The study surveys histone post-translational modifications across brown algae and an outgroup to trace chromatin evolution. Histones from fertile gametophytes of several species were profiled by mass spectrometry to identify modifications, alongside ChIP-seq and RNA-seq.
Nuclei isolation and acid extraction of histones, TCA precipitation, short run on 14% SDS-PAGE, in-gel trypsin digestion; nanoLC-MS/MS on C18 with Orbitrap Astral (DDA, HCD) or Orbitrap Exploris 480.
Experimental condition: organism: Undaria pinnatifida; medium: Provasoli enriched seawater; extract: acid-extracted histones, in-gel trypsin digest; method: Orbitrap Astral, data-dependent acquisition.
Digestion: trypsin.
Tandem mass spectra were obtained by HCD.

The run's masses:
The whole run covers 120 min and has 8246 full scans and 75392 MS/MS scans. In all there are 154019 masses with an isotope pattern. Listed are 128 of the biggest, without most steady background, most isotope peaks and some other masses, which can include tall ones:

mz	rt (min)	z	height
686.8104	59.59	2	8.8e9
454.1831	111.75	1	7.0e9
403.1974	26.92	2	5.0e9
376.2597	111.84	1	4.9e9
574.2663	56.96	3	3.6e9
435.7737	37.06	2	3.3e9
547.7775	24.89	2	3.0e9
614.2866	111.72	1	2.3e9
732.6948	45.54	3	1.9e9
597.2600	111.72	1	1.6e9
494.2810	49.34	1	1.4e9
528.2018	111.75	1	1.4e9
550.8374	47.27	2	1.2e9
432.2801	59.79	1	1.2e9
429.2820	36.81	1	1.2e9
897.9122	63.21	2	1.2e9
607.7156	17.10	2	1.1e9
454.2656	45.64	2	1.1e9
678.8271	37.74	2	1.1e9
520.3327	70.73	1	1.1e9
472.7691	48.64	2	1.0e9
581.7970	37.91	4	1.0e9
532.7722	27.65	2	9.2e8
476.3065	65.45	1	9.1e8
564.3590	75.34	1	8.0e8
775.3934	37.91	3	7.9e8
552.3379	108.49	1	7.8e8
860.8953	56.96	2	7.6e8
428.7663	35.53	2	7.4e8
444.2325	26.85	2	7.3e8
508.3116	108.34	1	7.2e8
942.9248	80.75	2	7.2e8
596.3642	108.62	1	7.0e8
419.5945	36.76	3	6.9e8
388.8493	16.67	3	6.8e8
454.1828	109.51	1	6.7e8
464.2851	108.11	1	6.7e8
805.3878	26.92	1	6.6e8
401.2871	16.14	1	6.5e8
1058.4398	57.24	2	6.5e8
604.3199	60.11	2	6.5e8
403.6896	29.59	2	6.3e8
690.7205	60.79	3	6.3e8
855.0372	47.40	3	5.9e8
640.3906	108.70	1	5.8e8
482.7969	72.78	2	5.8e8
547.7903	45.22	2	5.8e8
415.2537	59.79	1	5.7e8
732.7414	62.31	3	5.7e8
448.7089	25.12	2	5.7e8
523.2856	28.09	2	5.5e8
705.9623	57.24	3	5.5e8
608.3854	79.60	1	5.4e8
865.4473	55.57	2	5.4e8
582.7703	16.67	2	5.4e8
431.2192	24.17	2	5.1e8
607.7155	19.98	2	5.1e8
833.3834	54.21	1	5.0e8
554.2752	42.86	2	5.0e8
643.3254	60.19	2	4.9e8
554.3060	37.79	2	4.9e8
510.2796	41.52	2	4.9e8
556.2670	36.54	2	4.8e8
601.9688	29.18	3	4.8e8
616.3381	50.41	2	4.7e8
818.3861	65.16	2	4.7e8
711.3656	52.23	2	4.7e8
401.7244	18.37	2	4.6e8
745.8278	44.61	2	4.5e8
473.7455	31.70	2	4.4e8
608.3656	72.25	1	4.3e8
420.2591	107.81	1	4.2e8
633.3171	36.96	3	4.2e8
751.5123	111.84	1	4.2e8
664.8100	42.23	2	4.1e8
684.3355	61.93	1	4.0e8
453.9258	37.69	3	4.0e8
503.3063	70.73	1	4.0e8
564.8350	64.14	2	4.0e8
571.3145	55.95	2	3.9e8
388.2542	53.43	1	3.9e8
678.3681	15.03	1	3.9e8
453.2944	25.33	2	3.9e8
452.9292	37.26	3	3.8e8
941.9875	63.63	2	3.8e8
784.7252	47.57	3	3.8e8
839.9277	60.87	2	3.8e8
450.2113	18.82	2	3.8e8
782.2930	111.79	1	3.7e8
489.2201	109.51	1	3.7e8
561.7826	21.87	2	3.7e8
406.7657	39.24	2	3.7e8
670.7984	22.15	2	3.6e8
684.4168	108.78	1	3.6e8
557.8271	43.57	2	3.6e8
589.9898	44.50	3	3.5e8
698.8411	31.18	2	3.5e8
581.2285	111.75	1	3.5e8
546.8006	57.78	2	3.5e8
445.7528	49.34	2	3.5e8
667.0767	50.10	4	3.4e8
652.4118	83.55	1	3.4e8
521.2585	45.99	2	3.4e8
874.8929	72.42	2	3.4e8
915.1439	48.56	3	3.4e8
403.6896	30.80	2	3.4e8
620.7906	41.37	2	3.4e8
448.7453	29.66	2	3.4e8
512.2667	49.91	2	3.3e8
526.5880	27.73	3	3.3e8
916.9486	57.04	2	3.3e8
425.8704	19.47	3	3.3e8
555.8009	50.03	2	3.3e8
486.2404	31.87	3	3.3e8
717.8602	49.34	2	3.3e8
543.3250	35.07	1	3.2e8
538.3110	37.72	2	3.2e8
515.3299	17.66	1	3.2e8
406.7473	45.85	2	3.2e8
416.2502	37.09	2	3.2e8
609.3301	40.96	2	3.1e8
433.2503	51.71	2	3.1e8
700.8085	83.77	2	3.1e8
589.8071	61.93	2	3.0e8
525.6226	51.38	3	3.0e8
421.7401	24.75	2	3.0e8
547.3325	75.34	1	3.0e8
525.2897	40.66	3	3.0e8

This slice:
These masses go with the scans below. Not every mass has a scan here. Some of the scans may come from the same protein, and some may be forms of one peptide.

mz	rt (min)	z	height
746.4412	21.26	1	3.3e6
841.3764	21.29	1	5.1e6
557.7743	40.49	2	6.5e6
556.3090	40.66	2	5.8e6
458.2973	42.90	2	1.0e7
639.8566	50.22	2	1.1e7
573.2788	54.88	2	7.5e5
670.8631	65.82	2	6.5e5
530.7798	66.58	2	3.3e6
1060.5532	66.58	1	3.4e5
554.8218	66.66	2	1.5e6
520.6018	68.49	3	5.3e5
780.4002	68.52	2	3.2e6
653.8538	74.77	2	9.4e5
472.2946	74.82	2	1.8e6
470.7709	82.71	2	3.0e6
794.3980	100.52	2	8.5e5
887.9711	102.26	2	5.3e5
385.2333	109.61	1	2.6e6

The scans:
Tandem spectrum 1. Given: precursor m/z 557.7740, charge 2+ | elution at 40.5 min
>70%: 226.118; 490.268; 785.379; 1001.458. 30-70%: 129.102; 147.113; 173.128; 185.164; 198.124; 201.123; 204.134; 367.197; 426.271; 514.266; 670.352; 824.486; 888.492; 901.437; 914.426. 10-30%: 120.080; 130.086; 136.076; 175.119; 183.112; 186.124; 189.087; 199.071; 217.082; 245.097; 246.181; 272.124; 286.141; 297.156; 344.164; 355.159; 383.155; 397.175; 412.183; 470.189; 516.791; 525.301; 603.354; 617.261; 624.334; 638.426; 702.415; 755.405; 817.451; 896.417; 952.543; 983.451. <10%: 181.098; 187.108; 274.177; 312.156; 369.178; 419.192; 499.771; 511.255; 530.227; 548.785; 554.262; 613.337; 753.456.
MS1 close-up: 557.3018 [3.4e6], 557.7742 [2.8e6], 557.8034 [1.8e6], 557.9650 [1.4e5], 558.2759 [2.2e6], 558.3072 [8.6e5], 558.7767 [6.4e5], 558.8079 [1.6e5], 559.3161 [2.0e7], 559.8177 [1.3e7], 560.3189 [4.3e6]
Peak labels:
- 147.113: y1
- 204.134: y2
- 367.197: y3
- 514.266: y4
- 613.337: y5
- 670.352: y6
- 785.379: y7
- 914.426: y8
- 1001.458: y9
- 201.123: b2
- 129.102: y1-H2O
- 130.086: y1-NH3
- 186.124: y2-H2O
- 187.108: y2-NH3
- 896.417: y8-H2O
- 983.451: y9-H2O
- 183.112: b2-H2O
- 312.156: b3-H2O
- 173.128: a2
- 189.087: int SE-CO
- 199.071: int SE-H2O
- 217.082: int SE
- 272.124: int N[Deamidated]GV
- 419.192: int N[Deamidated]GVF
- 120.080: immonium F
- 136.076: immonium Y
First choice: ISEN[Deamidated]GVFYGK (99%)
Protein: 50S ribosomal protein L9, chloroplastic (rpl9, A0A6B7IIG3, Scytosiphon promiscuus)

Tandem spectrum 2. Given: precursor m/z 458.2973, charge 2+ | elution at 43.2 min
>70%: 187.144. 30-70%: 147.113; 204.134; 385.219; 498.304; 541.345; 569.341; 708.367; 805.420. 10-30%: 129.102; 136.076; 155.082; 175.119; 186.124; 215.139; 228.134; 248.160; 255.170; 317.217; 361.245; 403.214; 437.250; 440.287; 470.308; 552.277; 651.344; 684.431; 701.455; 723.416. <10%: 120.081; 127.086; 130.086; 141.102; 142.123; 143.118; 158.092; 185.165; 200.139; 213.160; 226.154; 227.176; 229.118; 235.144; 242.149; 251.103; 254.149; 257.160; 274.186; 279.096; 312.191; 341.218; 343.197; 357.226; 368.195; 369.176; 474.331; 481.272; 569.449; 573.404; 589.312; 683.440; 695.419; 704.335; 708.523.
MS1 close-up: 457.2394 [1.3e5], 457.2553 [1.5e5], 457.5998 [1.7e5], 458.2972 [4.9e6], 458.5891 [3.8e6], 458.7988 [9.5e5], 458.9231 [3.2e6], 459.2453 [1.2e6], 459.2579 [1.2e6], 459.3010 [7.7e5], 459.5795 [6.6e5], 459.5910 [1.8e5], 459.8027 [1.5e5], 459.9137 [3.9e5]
Peak labels:
- 147.113: y1
- 248.160: y2
- 361.245: y3
- 474.331: y4
- 573.404: y5
- 701.455: y6
- 215.139: b2
- 343.197: b3
- 129.102: y1-H2O
- 130.086: y1-NH3
- 683.440: y6-H2O
- 684.431: y6-NH3
- 187.144: a2
- 341.218: int IQV
First choice: TIQVILTK (99%)
Protein: 50S ribosomal protein L9, chloroplastic (rpl9, A0A6B7IIG3, Scytosiphon promiscuus)

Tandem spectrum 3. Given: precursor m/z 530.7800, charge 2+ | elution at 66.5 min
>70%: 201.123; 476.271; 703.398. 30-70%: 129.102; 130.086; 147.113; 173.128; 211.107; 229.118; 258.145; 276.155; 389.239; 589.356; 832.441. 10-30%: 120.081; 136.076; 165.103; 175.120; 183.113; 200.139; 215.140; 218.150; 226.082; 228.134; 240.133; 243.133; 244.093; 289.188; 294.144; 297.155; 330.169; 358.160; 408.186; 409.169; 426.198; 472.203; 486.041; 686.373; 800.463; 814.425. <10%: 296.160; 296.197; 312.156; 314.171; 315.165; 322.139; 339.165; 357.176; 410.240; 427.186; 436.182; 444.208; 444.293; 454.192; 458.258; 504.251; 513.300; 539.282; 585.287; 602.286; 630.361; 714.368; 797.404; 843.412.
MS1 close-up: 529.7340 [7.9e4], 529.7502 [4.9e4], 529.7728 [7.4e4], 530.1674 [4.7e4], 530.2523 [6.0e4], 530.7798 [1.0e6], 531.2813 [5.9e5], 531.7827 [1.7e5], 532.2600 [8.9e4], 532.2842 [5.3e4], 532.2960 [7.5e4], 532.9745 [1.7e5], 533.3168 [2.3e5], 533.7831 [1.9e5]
Peak labels:
- 147.113: y1
- 276.155: y2
- 389.239: y3
- 476.271: y4
- 589.356: y5
- 703.398: y6
- 832.441: y7
- 229.118: b2
- 358.160: b3
- 472.203: b4
- 585.287: b5
- 129.102: y1-H2O
- 130.086: y1-NH3
- 258.145: y2-H2O
- 458.258: y4-H2O
- 686.373: y6-NH3
- 814.425: y7-H2O
- 211.107: b2-H2O
- 454.192: b4-H2O
- 201.123: a2
- 330.169: a3
- 444.208: a4
- 200.139: int NL-CO
- 215.140: int LE-CO
- 226.082: int EN-H2O
- 228.134: int NL
- 243.133: int LE
- 244.093: int EN
- 297.155: int NLS-H2O
- 315.165: int NLS
- 339.165: int LEN-H2O
- 357.176: int LEN
First choice: [Formyl]-SLENLSLEK (85%) or another sequence or form (15%)
Protein: Conserved protein CbbX (cbbX, A0A6B7IL28, Scytosiphon promiscuus)

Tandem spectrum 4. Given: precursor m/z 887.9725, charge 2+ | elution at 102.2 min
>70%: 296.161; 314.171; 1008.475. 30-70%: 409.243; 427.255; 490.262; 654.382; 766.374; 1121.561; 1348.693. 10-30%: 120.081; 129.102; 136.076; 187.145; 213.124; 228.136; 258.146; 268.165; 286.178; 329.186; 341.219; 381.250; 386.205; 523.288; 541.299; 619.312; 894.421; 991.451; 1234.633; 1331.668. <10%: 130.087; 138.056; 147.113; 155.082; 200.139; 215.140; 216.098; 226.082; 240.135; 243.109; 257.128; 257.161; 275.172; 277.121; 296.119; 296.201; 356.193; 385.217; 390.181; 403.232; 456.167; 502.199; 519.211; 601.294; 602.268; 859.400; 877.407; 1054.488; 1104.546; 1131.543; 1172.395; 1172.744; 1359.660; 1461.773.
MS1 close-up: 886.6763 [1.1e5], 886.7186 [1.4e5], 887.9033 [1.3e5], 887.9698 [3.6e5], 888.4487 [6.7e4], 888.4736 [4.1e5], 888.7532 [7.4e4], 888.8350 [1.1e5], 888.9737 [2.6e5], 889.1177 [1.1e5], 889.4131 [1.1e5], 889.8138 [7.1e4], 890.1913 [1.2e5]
Peak labels:
- 147.113: y1
- 275.172: y2
- 403.232: y3
- 490.262: y4
- 619.312: y5
- 766.374: y6
- 1008.475: y8
- 1121.561: y9
- 1234.633: y10
- 1348.693: y11
- 1461.773: y12
- 213.124: b2
- 314.171: b3
- 427.255: b4
- 541.299: b5
- 654.382: b6
- 129.102: y1-H2O
- 130.087: y1-NH3
- 257.161: y2-H2O
- 258.146: y2-NH3
- 385.217: y3-H2O
- 386.205: y3-NH3
- 601.294: y5-H2O
- 877.407: y7-NH3
- 991.451: y8-NH3
- 1331.668: y11-NH3
- 296.161: b3-H2O
- 409.243: b4-H2O
- 523.288: b5-H2O
- 286.178: a3
- 187.145: int TI-CO
- 200.139: int IN-CO
- 215.140: int TI
- 216.098: int SQ
- 228.136: int IN
- 243.109: int NQ
- 277.121: int FE
- 341.219: int INL
- 356.193: int INQ
- 120.081: immonium F
First choice: [Formyl]-IATINLINQFESQQK (90%)
Protein: 50S ribosomal protein L9, chloroplastic (rpl9, A0A6B7IIG3, Scytosiphon promiscuus)

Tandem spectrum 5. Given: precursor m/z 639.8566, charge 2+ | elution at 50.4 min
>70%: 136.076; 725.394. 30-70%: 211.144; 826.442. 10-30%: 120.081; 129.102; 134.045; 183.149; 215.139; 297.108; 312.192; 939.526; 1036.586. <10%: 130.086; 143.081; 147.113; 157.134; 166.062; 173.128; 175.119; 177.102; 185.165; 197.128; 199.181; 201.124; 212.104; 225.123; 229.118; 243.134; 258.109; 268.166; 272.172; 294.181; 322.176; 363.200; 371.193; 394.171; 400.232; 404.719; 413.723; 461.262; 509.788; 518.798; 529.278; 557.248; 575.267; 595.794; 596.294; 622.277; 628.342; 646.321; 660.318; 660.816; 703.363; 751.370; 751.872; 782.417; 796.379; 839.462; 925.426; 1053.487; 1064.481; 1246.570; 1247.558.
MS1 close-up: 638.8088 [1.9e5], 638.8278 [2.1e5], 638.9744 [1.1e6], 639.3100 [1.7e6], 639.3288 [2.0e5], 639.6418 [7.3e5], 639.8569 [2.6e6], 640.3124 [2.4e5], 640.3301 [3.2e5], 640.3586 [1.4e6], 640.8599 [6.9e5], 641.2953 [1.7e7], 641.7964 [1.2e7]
Peak labels:
- 175.119: y1
- 272.172: y2
- 400.232: y3
- 529.278: y4
- 628.342: y5
- 725.394: y6
- 363.200: y6(2+)
- 826.442: y7
- 413.723: y7(2+)
- 939.526: y8
- 1036.586: y9
- 518.798: y9(2+)
- 243.134: b2
- 404.719: y7-H2O(2+)
- 461.262: y8-H2O(2+)
- 509.788: y9-H2O(2+)
- 225.123: b2-H2O
- 322.176: b3-H2O
- 215.139: a2
- 312.192: a3
- 183.149: int IP-CO
- 197.128: int PV
- 201.124: int VE-CO
- 211.144: int IP
- 229.118: int VE
- 258.109: int EQ
First choice: EIPLTPVEQPR (99%)
Protein: Photosystem I assembly protein Ycf4 (ycf4, A0A6B7IL47, Scytosiphon promiscuus)

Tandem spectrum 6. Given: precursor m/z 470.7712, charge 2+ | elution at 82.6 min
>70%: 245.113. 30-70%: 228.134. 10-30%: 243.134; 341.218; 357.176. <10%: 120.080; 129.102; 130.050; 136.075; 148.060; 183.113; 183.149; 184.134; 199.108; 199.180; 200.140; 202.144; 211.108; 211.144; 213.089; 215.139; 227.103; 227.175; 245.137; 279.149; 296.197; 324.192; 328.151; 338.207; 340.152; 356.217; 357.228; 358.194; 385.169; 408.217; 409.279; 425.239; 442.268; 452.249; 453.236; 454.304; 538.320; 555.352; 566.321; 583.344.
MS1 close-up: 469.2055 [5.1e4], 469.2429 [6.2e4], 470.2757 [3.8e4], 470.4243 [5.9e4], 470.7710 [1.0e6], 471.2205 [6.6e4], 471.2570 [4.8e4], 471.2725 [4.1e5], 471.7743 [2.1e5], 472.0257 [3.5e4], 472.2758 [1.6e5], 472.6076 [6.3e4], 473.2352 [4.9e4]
Peak labels:
- 148.060: y1
- 245.113: y2
- 358.194: y3
- 228.134: b2
- 341.218: b3
- 583.344: b5
- 130.050: y1-H2O
- 227.103: y2-H2O
- 211.108: b2-NH3
- 324.192: b3-NH3
- 452.249: b4-H2O
- 453.236: b4-NH3
- 566.321: b5-NH3
- 200.140: a2
- 555.352: a5
- 183.149: int LP-CO
- 199.180: int IL-CO
- 211.144: int LP
- 215.139: int IE-CO
- 227.175: int IL
- 243.134: int IE
- 338.207: int IEI-H2O
- 356.217: int IEI
- 357.176: int NIE
First choice: INIEILPE (45%) or INLEILPE (45%)
The I/L forms fit the peaks equally well.
Protein: 50S ribosomal protein L9, chloroplastic (rpl9, A0A6B7IIG3, Scytosiphon promiscuus)

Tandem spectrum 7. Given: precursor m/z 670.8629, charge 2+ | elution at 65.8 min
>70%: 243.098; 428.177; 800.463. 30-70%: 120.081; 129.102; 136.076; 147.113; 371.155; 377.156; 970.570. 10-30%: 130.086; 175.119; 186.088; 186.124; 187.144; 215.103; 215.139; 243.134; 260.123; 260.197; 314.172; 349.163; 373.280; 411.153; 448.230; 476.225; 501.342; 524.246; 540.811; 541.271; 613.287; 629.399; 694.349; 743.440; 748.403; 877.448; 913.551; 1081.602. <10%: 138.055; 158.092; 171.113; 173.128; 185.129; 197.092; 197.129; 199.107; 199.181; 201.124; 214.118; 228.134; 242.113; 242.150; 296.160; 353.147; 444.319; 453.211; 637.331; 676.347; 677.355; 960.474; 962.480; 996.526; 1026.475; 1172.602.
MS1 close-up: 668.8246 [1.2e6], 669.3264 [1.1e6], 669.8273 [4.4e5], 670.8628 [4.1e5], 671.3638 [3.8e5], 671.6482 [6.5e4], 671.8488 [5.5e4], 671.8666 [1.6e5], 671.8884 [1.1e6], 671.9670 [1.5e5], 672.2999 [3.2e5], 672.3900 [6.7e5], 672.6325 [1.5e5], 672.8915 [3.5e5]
Peak labels:
- 147.113: y1
- 260.197: y2
- 373.280: y3
- 444.319: y4
- 501.342: y5
- 629.399: y6
- 743.440: y7
- 800.463: y8
- 913.551: y9
- 970.570: y10
- 243.098: b2
- 371.155: b3
- 428.177: b4
- 129.102: y1-H2O
- 130.086: y1-NH3
- 1081.602: y11-NH3
- 353.147: b3-H2O
- 411.153: b4-NH3
- 215.103: a2
- 158.092: int QG-CO
- 171.113: int GL
- 185.129: int AL
- 186.088: int QG
- 228.134: int VQ
- 242.150: int GAL
First choice: [Formyl]-DVQGLGNQGALIK (85%) or another sequence or form (15%)
Protein: 50S ribosomal protein L9, chloroplastic (rpl9, A0A6B7IIG3, Scytosiphon promiscuus)

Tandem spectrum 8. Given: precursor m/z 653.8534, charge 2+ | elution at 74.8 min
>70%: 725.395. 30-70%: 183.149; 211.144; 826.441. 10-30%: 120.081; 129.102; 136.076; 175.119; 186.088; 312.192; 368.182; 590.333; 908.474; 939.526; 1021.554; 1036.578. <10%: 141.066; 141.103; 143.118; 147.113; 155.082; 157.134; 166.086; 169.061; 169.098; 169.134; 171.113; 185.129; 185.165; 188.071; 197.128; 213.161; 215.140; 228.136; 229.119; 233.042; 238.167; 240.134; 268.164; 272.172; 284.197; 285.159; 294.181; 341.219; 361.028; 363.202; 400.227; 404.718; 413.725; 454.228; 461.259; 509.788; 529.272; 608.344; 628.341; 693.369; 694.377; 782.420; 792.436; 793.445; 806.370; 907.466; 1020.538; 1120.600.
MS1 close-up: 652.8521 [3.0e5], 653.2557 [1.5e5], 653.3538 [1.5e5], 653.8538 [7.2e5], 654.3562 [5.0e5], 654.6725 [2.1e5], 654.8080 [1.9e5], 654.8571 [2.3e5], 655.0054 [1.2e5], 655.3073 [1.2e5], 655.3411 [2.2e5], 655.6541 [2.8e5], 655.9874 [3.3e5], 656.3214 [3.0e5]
Against scan 5, this peptide measures about 27.99 Da heavier. Shared peaks include scan 5's y4, y5, y6, y6(2+), y7, y7(2+), y8 and y9.
Peak labels:
- 175.119: y1
- 272.172: y2
- 400.227: y3
- 529.272: y4
- 628.341: y5
- 725.395: y6
- 363.202: y6(2+)
- 826.441: y7
- 413.725: y7(2+)
- 939.526: y8
- 1036.578: y9
- 368.182: b3
- 907.466: b8
- 404.718: y7-H2O(2+)
- 461.259: y8-H2O(2+)
- 509.788: y9-H2O(2+)
- 169.134: int PV-CO
- 183.149: int IP-CO
- 197.128: int PV
- 211.144: int IP
- 215.140: int LT
- 229.119: int VE
- 294.181: int PLT-H2O
- 312.192: int PLT
- 454.228: int PVEQ
First choice: [Formyl]-EIPLTPVEQPR (85%) or another sequence or form (15%)
Protein: Photosystem I assembly protein Ycf4 (ycf4, A0A6B7IL47, Scytosiphon promiscuus)

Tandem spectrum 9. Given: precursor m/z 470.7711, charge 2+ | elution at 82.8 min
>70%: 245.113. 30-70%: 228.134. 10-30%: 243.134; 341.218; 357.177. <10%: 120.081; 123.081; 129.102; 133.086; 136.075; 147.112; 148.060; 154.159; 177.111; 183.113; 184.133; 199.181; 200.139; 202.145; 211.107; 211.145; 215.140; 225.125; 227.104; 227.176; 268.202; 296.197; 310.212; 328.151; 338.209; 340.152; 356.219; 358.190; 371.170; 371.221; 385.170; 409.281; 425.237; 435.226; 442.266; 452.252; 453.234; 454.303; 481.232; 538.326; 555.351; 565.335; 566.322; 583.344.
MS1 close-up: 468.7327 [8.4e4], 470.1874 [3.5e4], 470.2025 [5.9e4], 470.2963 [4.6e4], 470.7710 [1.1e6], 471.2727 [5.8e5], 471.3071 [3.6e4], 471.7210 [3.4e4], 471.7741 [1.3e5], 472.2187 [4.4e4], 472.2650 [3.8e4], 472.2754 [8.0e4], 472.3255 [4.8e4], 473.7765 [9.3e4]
Peak labels:
- 148.060: y1
- 245.113: y2
- 228.134: b2
- 341.218: b3
- 583.344: b5
- 227.104: y2-H2O
- 211.107: b2-NH3
- 452.252: b4-H2O
- 453.234: b4-NH3
- 565.335: b5-H2O
- 566.322: b5-NH3
- 200.139: a2
- 555.351: a5
- 199.181: int IL-CO
- 211.145: int LP
- 215.140: int IE-CO
- 225.125: int IE-H2O
- 227.176: int IL
- 243.134: int IE
- 338.209: int IEI-H2O
- 356.219: int IEI
- 357.177: int NIE
First choice: INIEILPE (45%) or INLEILPE (45%)
The I/L forms fit the peaks equally well.
Protein: 50S ribosomal protein L9, chloroplastic (rpl9, A0A6B7IIG3, Scytosiphon promiscuus)

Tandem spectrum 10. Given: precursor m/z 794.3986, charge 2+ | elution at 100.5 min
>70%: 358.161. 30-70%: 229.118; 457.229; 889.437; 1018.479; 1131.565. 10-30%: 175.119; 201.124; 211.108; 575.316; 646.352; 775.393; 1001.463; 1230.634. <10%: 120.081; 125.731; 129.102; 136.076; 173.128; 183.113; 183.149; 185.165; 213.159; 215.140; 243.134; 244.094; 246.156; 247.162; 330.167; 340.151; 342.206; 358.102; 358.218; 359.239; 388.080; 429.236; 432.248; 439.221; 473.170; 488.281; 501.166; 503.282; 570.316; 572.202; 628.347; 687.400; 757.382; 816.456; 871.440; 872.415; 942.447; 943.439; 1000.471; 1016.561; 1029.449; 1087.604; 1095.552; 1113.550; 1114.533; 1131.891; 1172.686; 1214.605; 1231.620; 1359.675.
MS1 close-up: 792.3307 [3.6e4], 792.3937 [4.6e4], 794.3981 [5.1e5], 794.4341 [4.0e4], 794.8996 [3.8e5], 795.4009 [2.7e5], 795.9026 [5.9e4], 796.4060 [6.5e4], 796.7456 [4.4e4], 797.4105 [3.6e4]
Peak labels:
- 175.119: y1
- 246.156: y2
- 359.239: y3
- 488.281: y4
- 575.316: y5
- 646.352: y6
- 775.393: y7
- 889.437: y8
- 1018.479: y9
- 1131.565: y10
- 1230.634: y11
- 1359.675: y12
- 229.118: b2
- 358.161: b3
- 457.229: b4
- 570.316: b5
- 942.447: b8
- 628.347: y6-H2O
- 757.382: y7-H2O
- 872.415: y8-NH3
- 1000.471: y9-H2O
- 1113.550: y10-H2O
- 1114.533: y10-NH3
- 211.108: b2-H2O
- 340.151: b3-H2O
- 439.221: b4-H2O
- 201.124: a2
- 330.167: a3
- 429.236: a4
- 185.165: int VL-CO
- 213.159: int VL
- 215.140: int LE-CO
- 243.134: int LE
- 244.094: int EN
First choice: [Formyl]-SLEVLENEASELAR (85%) or S[Formyl]LEVLENEASELAR (5%)
The fragments leave the site open.
Protein: Photosystem I assembly protein Ycf4 (ycf4, A0A6B7IL47, Scytosiphon promiscuus)

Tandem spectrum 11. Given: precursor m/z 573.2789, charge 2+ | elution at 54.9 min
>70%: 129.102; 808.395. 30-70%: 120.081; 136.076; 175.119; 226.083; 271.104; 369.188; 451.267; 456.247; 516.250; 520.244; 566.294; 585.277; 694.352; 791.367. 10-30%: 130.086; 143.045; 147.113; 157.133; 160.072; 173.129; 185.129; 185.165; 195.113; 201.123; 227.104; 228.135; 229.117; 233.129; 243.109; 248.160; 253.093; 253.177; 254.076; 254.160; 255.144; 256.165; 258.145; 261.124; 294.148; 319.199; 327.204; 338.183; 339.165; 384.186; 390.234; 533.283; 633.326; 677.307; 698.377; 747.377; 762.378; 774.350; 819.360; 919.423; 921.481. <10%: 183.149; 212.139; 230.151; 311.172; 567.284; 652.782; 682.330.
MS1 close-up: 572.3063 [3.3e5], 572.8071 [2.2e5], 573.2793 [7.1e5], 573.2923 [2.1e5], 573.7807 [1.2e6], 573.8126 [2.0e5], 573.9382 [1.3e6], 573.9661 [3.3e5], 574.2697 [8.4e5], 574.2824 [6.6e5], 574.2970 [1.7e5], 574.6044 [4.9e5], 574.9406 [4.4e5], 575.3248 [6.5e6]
Peak labels:
- 147.113: y1
- 294.148: y2
- 520.244: y4
- 633.326: y5
- 762.378: y6
- 143.045: b1
- 271.104: b2
- 384.186: b3
- 129.102: y1-H2O
- 130.086: y1-NH3
- 230.151: y2-CH4SO
- 456.247: y4-CH4SO
- 698.377: y6-CH4SO
- 253.093: b2-H2O
- 254.076: b2-NH3
- 243.109: a2
First choice: [Formyl]-NQLELPEM[Oxidation]K (85%) or another sequence or form (15%)
Protein: 50S ribosomal protein L9, chloroplastic (rpl9, A0A6B7IIG3, Scytosiphon promiscuus)

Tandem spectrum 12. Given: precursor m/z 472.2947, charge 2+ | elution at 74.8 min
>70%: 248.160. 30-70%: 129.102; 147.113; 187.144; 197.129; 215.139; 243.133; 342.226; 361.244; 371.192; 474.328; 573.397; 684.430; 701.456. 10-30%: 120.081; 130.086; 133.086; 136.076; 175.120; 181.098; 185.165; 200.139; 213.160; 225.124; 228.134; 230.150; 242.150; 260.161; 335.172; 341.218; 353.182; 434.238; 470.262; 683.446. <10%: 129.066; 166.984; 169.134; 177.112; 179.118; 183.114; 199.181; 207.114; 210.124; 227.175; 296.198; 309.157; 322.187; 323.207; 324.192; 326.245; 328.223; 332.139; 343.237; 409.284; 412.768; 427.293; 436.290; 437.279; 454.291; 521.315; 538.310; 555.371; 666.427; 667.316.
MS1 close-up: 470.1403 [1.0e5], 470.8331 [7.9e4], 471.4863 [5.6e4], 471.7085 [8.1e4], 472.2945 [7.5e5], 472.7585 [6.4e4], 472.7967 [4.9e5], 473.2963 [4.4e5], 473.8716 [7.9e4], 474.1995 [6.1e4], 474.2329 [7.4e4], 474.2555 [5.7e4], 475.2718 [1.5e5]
Compared with scan 2, the neutral mass is about 27.99 Da heavier. Recurring here: scan 2's y1, y2, y3, y4, y5 and y6. Shifted by that mass: that scan's b2 to 243.133, b3 to 371.192.
Peak labels:
- 147.113: y1
- 248.160: y2
- 361.244: y3
- 474.328: y4
- 573.397: y5
- 701.456: y6
- 243.133: b2
- 371.192: b3
- 470.262: b4
- 129.102: y1-H2O
- 130.086: y1-NH3
- 230.150: y2-H2O
- 343.237: y3-H2O
- 683.446: y6-H2O
- 684.430: y6-NH3
- 342.226: y6-H2O(2+)
- 225.124: b2-H2O
- 353.182: b3-H2O
- 215.139: a2
- 185.165: int VI-CO
- 199.181: int IL-CO
- 200.139: int QV-CO
- 213.160: int VI
- 227.175: int IL
- 228.134: int QV
- 242.150: int IQ
- 326.245: int VIL
- 328.223: int ILT
- 341.218: int IQV
- 427.293: int VILT
First choice: [Formyl]-TIQVILTK (80%) or T[Formyl]IQVILTK (5%)
The fragments leave the site open.
Protein: 50S ribosomal protein L9, chloroplastic (rpl9, A0A6B7IIG3, Scytosiphon promiscuus)

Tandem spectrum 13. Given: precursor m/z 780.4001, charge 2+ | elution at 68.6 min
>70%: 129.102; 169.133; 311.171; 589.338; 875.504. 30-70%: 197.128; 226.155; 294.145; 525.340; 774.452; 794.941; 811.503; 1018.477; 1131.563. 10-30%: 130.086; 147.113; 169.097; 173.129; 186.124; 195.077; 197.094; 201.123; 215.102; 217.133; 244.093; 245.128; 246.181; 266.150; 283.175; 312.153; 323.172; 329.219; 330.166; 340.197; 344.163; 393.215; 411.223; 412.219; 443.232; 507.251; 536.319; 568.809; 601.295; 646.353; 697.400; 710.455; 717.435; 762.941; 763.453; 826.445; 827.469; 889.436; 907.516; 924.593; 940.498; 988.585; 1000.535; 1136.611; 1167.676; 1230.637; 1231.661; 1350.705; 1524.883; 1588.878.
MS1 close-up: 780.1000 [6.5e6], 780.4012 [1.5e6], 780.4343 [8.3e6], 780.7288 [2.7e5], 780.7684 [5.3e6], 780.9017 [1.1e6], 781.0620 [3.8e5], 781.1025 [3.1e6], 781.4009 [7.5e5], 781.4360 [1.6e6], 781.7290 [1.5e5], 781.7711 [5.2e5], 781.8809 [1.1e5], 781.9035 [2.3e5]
Compared with scan 10, this peptide measures about 28.00 Da lighter. Recurring here: that scan's y6, y8, y9, y10 and y11. Shifted by that mass: scan 10's b2 to 201.123, b3 to 330.166.
Peak labels:
- 646.353: y6
- 889.436: y8
- 1018.477: y9
- 1131.563: y10
- 1230.637: y11
- 201.123: b2
- 330.166: b3
- 312.153: b3-H2O
- 411.223: b4-H2O
- 173.129: a2
First choice: SLEVLENEASELAR (90%)
Protein: Photosystem I assembly protein Ycf4 (ycf4, A0A6B7IL47, Scytosiphon promiscuus)

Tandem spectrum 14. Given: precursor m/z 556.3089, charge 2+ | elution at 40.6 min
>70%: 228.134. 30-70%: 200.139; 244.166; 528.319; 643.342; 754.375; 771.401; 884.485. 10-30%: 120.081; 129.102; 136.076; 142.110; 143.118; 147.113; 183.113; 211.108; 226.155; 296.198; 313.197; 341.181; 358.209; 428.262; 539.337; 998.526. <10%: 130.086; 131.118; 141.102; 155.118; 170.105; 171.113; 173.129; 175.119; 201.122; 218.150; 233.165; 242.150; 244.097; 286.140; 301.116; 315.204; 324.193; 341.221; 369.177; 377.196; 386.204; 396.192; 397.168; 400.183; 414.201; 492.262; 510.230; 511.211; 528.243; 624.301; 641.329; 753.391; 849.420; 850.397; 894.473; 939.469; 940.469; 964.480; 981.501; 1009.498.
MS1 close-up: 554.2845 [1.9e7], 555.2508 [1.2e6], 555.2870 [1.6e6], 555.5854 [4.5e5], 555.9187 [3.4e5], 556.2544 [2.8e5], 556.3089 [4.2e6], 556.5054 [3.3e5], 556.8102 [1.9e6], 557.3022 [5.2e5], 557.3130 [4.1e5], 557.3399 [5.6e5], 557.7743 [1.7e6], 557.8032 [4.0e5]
Peak labels:
- 147.113: y1
- 244.166: y2
- 358.209: y3
- 528.319: y5
- 643.342: y6
- 771.401: y7
- 386.204: y7(2+)
- 884.485: y8
- 998.526: y9
- 228.134: b2
- 341.221: b3
- 641.329: b6
- 129.102: y1-H2O
- 130.086: y1-NH3
- 226.155: y2-H2O
- 341.181: y3-NH3
- 753.391: y7-H2O
- 754.375: y7-NH3
- 377.196: y7-H2O(2+)
- 981.501: y9-NH3
- 211.108: b2-NH3
- 324.193: b3-NH3
- 624.301: b6-NH3
- 200.139: a2
- 143.118: int GI-CO
- 171.113: int GI
- 242.150: int IQ
- 286.140: int DGI
- 301.116: int QDG
- 400.183: int DGIN
- 414.201: int IQDG
First choice: LNIQDGINPK (99%)
Protein: Photosystem I assembly protein Ycf4 (ycf4, A0A6B7IL47, Scytosiphon promiscuus)

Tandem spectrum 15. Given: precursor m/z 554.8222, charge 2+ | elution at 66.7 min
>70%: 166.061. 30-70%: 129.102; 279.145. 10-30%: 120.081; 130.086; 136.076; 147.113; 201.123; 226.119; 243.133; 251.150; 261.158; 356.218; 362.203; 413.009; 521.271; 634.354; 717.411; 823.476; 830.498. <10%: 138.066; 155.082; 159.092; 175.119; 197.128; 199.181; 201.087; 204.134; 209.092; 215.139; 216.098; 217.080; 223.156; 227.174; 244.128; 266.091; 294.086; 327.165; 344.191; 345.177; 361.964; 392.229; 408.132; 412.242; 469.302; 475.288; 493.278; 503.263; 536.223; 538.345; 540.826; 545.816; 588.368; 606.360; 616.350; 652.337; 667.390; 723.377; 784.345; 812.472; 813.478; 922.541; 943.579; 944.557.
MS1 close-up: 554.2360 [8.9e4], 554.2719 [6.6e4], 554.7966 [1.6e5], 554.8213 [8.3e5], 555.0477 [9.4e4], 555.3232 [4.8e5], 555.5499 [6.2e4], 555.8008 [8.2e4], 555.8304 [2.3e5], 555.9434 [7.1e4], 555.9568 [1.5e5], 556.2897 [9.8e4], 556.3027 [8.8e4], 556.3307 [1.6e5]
Peak labels:
- 147.113: y1
- 261.158: y2
- 362.203: y3
- 475.288: y4
- 588.368: y5
- 717.411: y6
- 830.498: y7
- 943.579: y8
- 166.061: b1
- 279.145: b2
- 392.229: b3
- 521.271: b4
- 634.354: b5
- 129.102: y1-H2O
- 130.086: y1-NH3
- 244.128: y2-NH3
- 344.191: y3-H2O
- 345.177: y3-NH3
- 813.478: y7-NH3
- 503.263: b4-H2O
- 616.350: b5-H2O
- 138.066: a1
- 251.150: a2
- 493.278: a4
- 606.360: a5
- 545.816: p-H2O(2+)
- 197.128: int IT-H2O
- 199.181: int IL-CO
- 215.139: int IT
- 216.098: int TN
- 227.174: int IL
- 243.133: int LE
- 356.218: int ILE
- 469.302: int ILEL
First choice: [Formyl]-HILELITNK (90%)
Protein: 50S ribosomal protein L9, chloroplastic (rpl9, A0A6B7IIG3, Scytosiphon promiscuus)

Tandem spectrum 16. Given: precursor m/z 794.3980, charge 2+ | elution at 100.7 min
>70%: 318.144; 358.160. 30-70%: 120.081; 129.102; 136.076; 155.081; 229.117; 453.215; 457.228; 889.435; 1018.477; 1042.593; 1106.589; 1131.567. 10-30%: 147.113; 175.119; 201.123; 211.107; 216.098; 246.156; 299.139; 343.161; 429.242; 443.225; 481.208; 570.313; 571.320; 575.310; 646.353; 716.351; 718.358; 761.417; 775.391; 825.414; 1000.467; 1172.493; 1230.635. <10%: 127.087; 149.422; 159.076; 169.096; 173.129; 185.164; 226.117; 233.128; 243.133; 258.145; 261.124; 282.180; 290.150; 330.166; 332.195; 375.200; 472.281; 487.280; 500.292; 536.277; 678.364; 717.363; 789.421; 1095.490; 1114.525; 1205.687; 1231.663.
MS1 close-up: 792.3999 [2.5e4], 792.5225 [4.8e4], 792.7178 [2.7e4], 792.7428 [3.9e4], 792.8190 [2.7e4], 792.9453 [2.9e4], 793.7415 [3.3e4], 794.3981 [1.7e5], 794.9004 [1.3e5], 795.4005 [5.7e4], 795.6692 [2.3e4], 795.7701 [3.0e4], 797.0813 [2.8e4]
Same precursor as scan 10 and at about the same time. Recurring here: that scan's y2, y5, y6, y7, y8, y9, y10 and y11.
Peak labels:
- 175.119: y1
- 246.156: y2
- 575.310: y5
- 646.353: y6
- 775.391: y7
- 889.435: y8
- 1018.477: y9
- 1131.567: y10
- 1230.635: y11
- 229.117: b2
- 358.160: b3
- 457.228: b4
- 570.313: b5
- 1000.467: y9-H2O
- 1114.525: y10-NH3
- 211.107: b2-H2O
- 201.123: a2
- 330.166: a3
- 159.076: int AS
- 243.133: int LE
First choice: [Formyl]-SLEVLENEASELAR (85%) or another sequence or form (15%)
Protein: Photosystem I assembly protein Ycf4 (ycf4, A0A6B7IL47, Scytosiphon promiscuus)

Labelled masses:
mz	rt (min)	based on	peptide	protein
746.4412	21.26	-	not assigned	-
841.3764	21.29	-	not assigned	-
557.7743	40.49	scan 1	ISEN[Deamidated]GVFYGK	rpl9
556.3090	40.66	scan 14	LNIQDGINPK	ycf4
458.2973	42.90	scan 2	TIQVILTK	rpl9
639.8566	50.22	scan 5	EIPLTPVEQPR	ycf4
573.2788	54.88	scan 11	[Formyl]-NQLELPEM[Oxidation]K	rpl9
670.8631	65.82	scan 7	[Formyl]-DVQGLGNQGALIK	rpl9
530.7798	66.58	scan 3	[Formyl]-SLENLSLEK	cbbX
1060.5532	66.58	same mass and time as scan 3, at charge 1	[Formyl]-SLENLSLEK	cbbX
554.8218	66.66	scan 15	[Formyl]-HILELITNK	rpl9
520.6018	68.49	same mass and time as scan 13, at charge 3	SLEVLENEASELAR	ycf4
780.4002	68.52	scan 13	SLEVLENEASELAR	ycf4
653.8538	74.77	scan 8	[Formyl]-EIPLTPVEQPR	ycf4
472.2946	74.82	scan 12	[Formyl]-TIQVILTK (site uncertain)	rpl9
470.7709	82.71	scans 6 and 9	INIEILPE (I or L uncertain)	rpl9
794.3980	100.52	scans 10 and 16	[Formyl]-SLEVLENEASELAR	ycf4
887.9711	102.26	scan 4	[Formyl]-IATINLINQFESQQK	rpl9
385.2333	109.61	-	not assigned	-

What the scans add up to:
- Scans 1, 2, 4, 6, 7, 9, 11, 12 and 15: 7 peptides of 50S ribosomal protein L9, chloroplastic (rpl9, A0A6B7IIG3, Scytosiphon promiscuus). These scans cover residues 5-25, 43-57, 89-98, 103-111, 121-129 and 148-155 of its 155 residues.
- Scans 5, 8, 10, 13, 14 and 16: 3 peptides of Photosystem I assembly protein Ycf4 (ycf4, A0A6B7IL47, Scytosiphon promiscuus). These scans cover residues 128-137 and 149-173 of its 182 residues.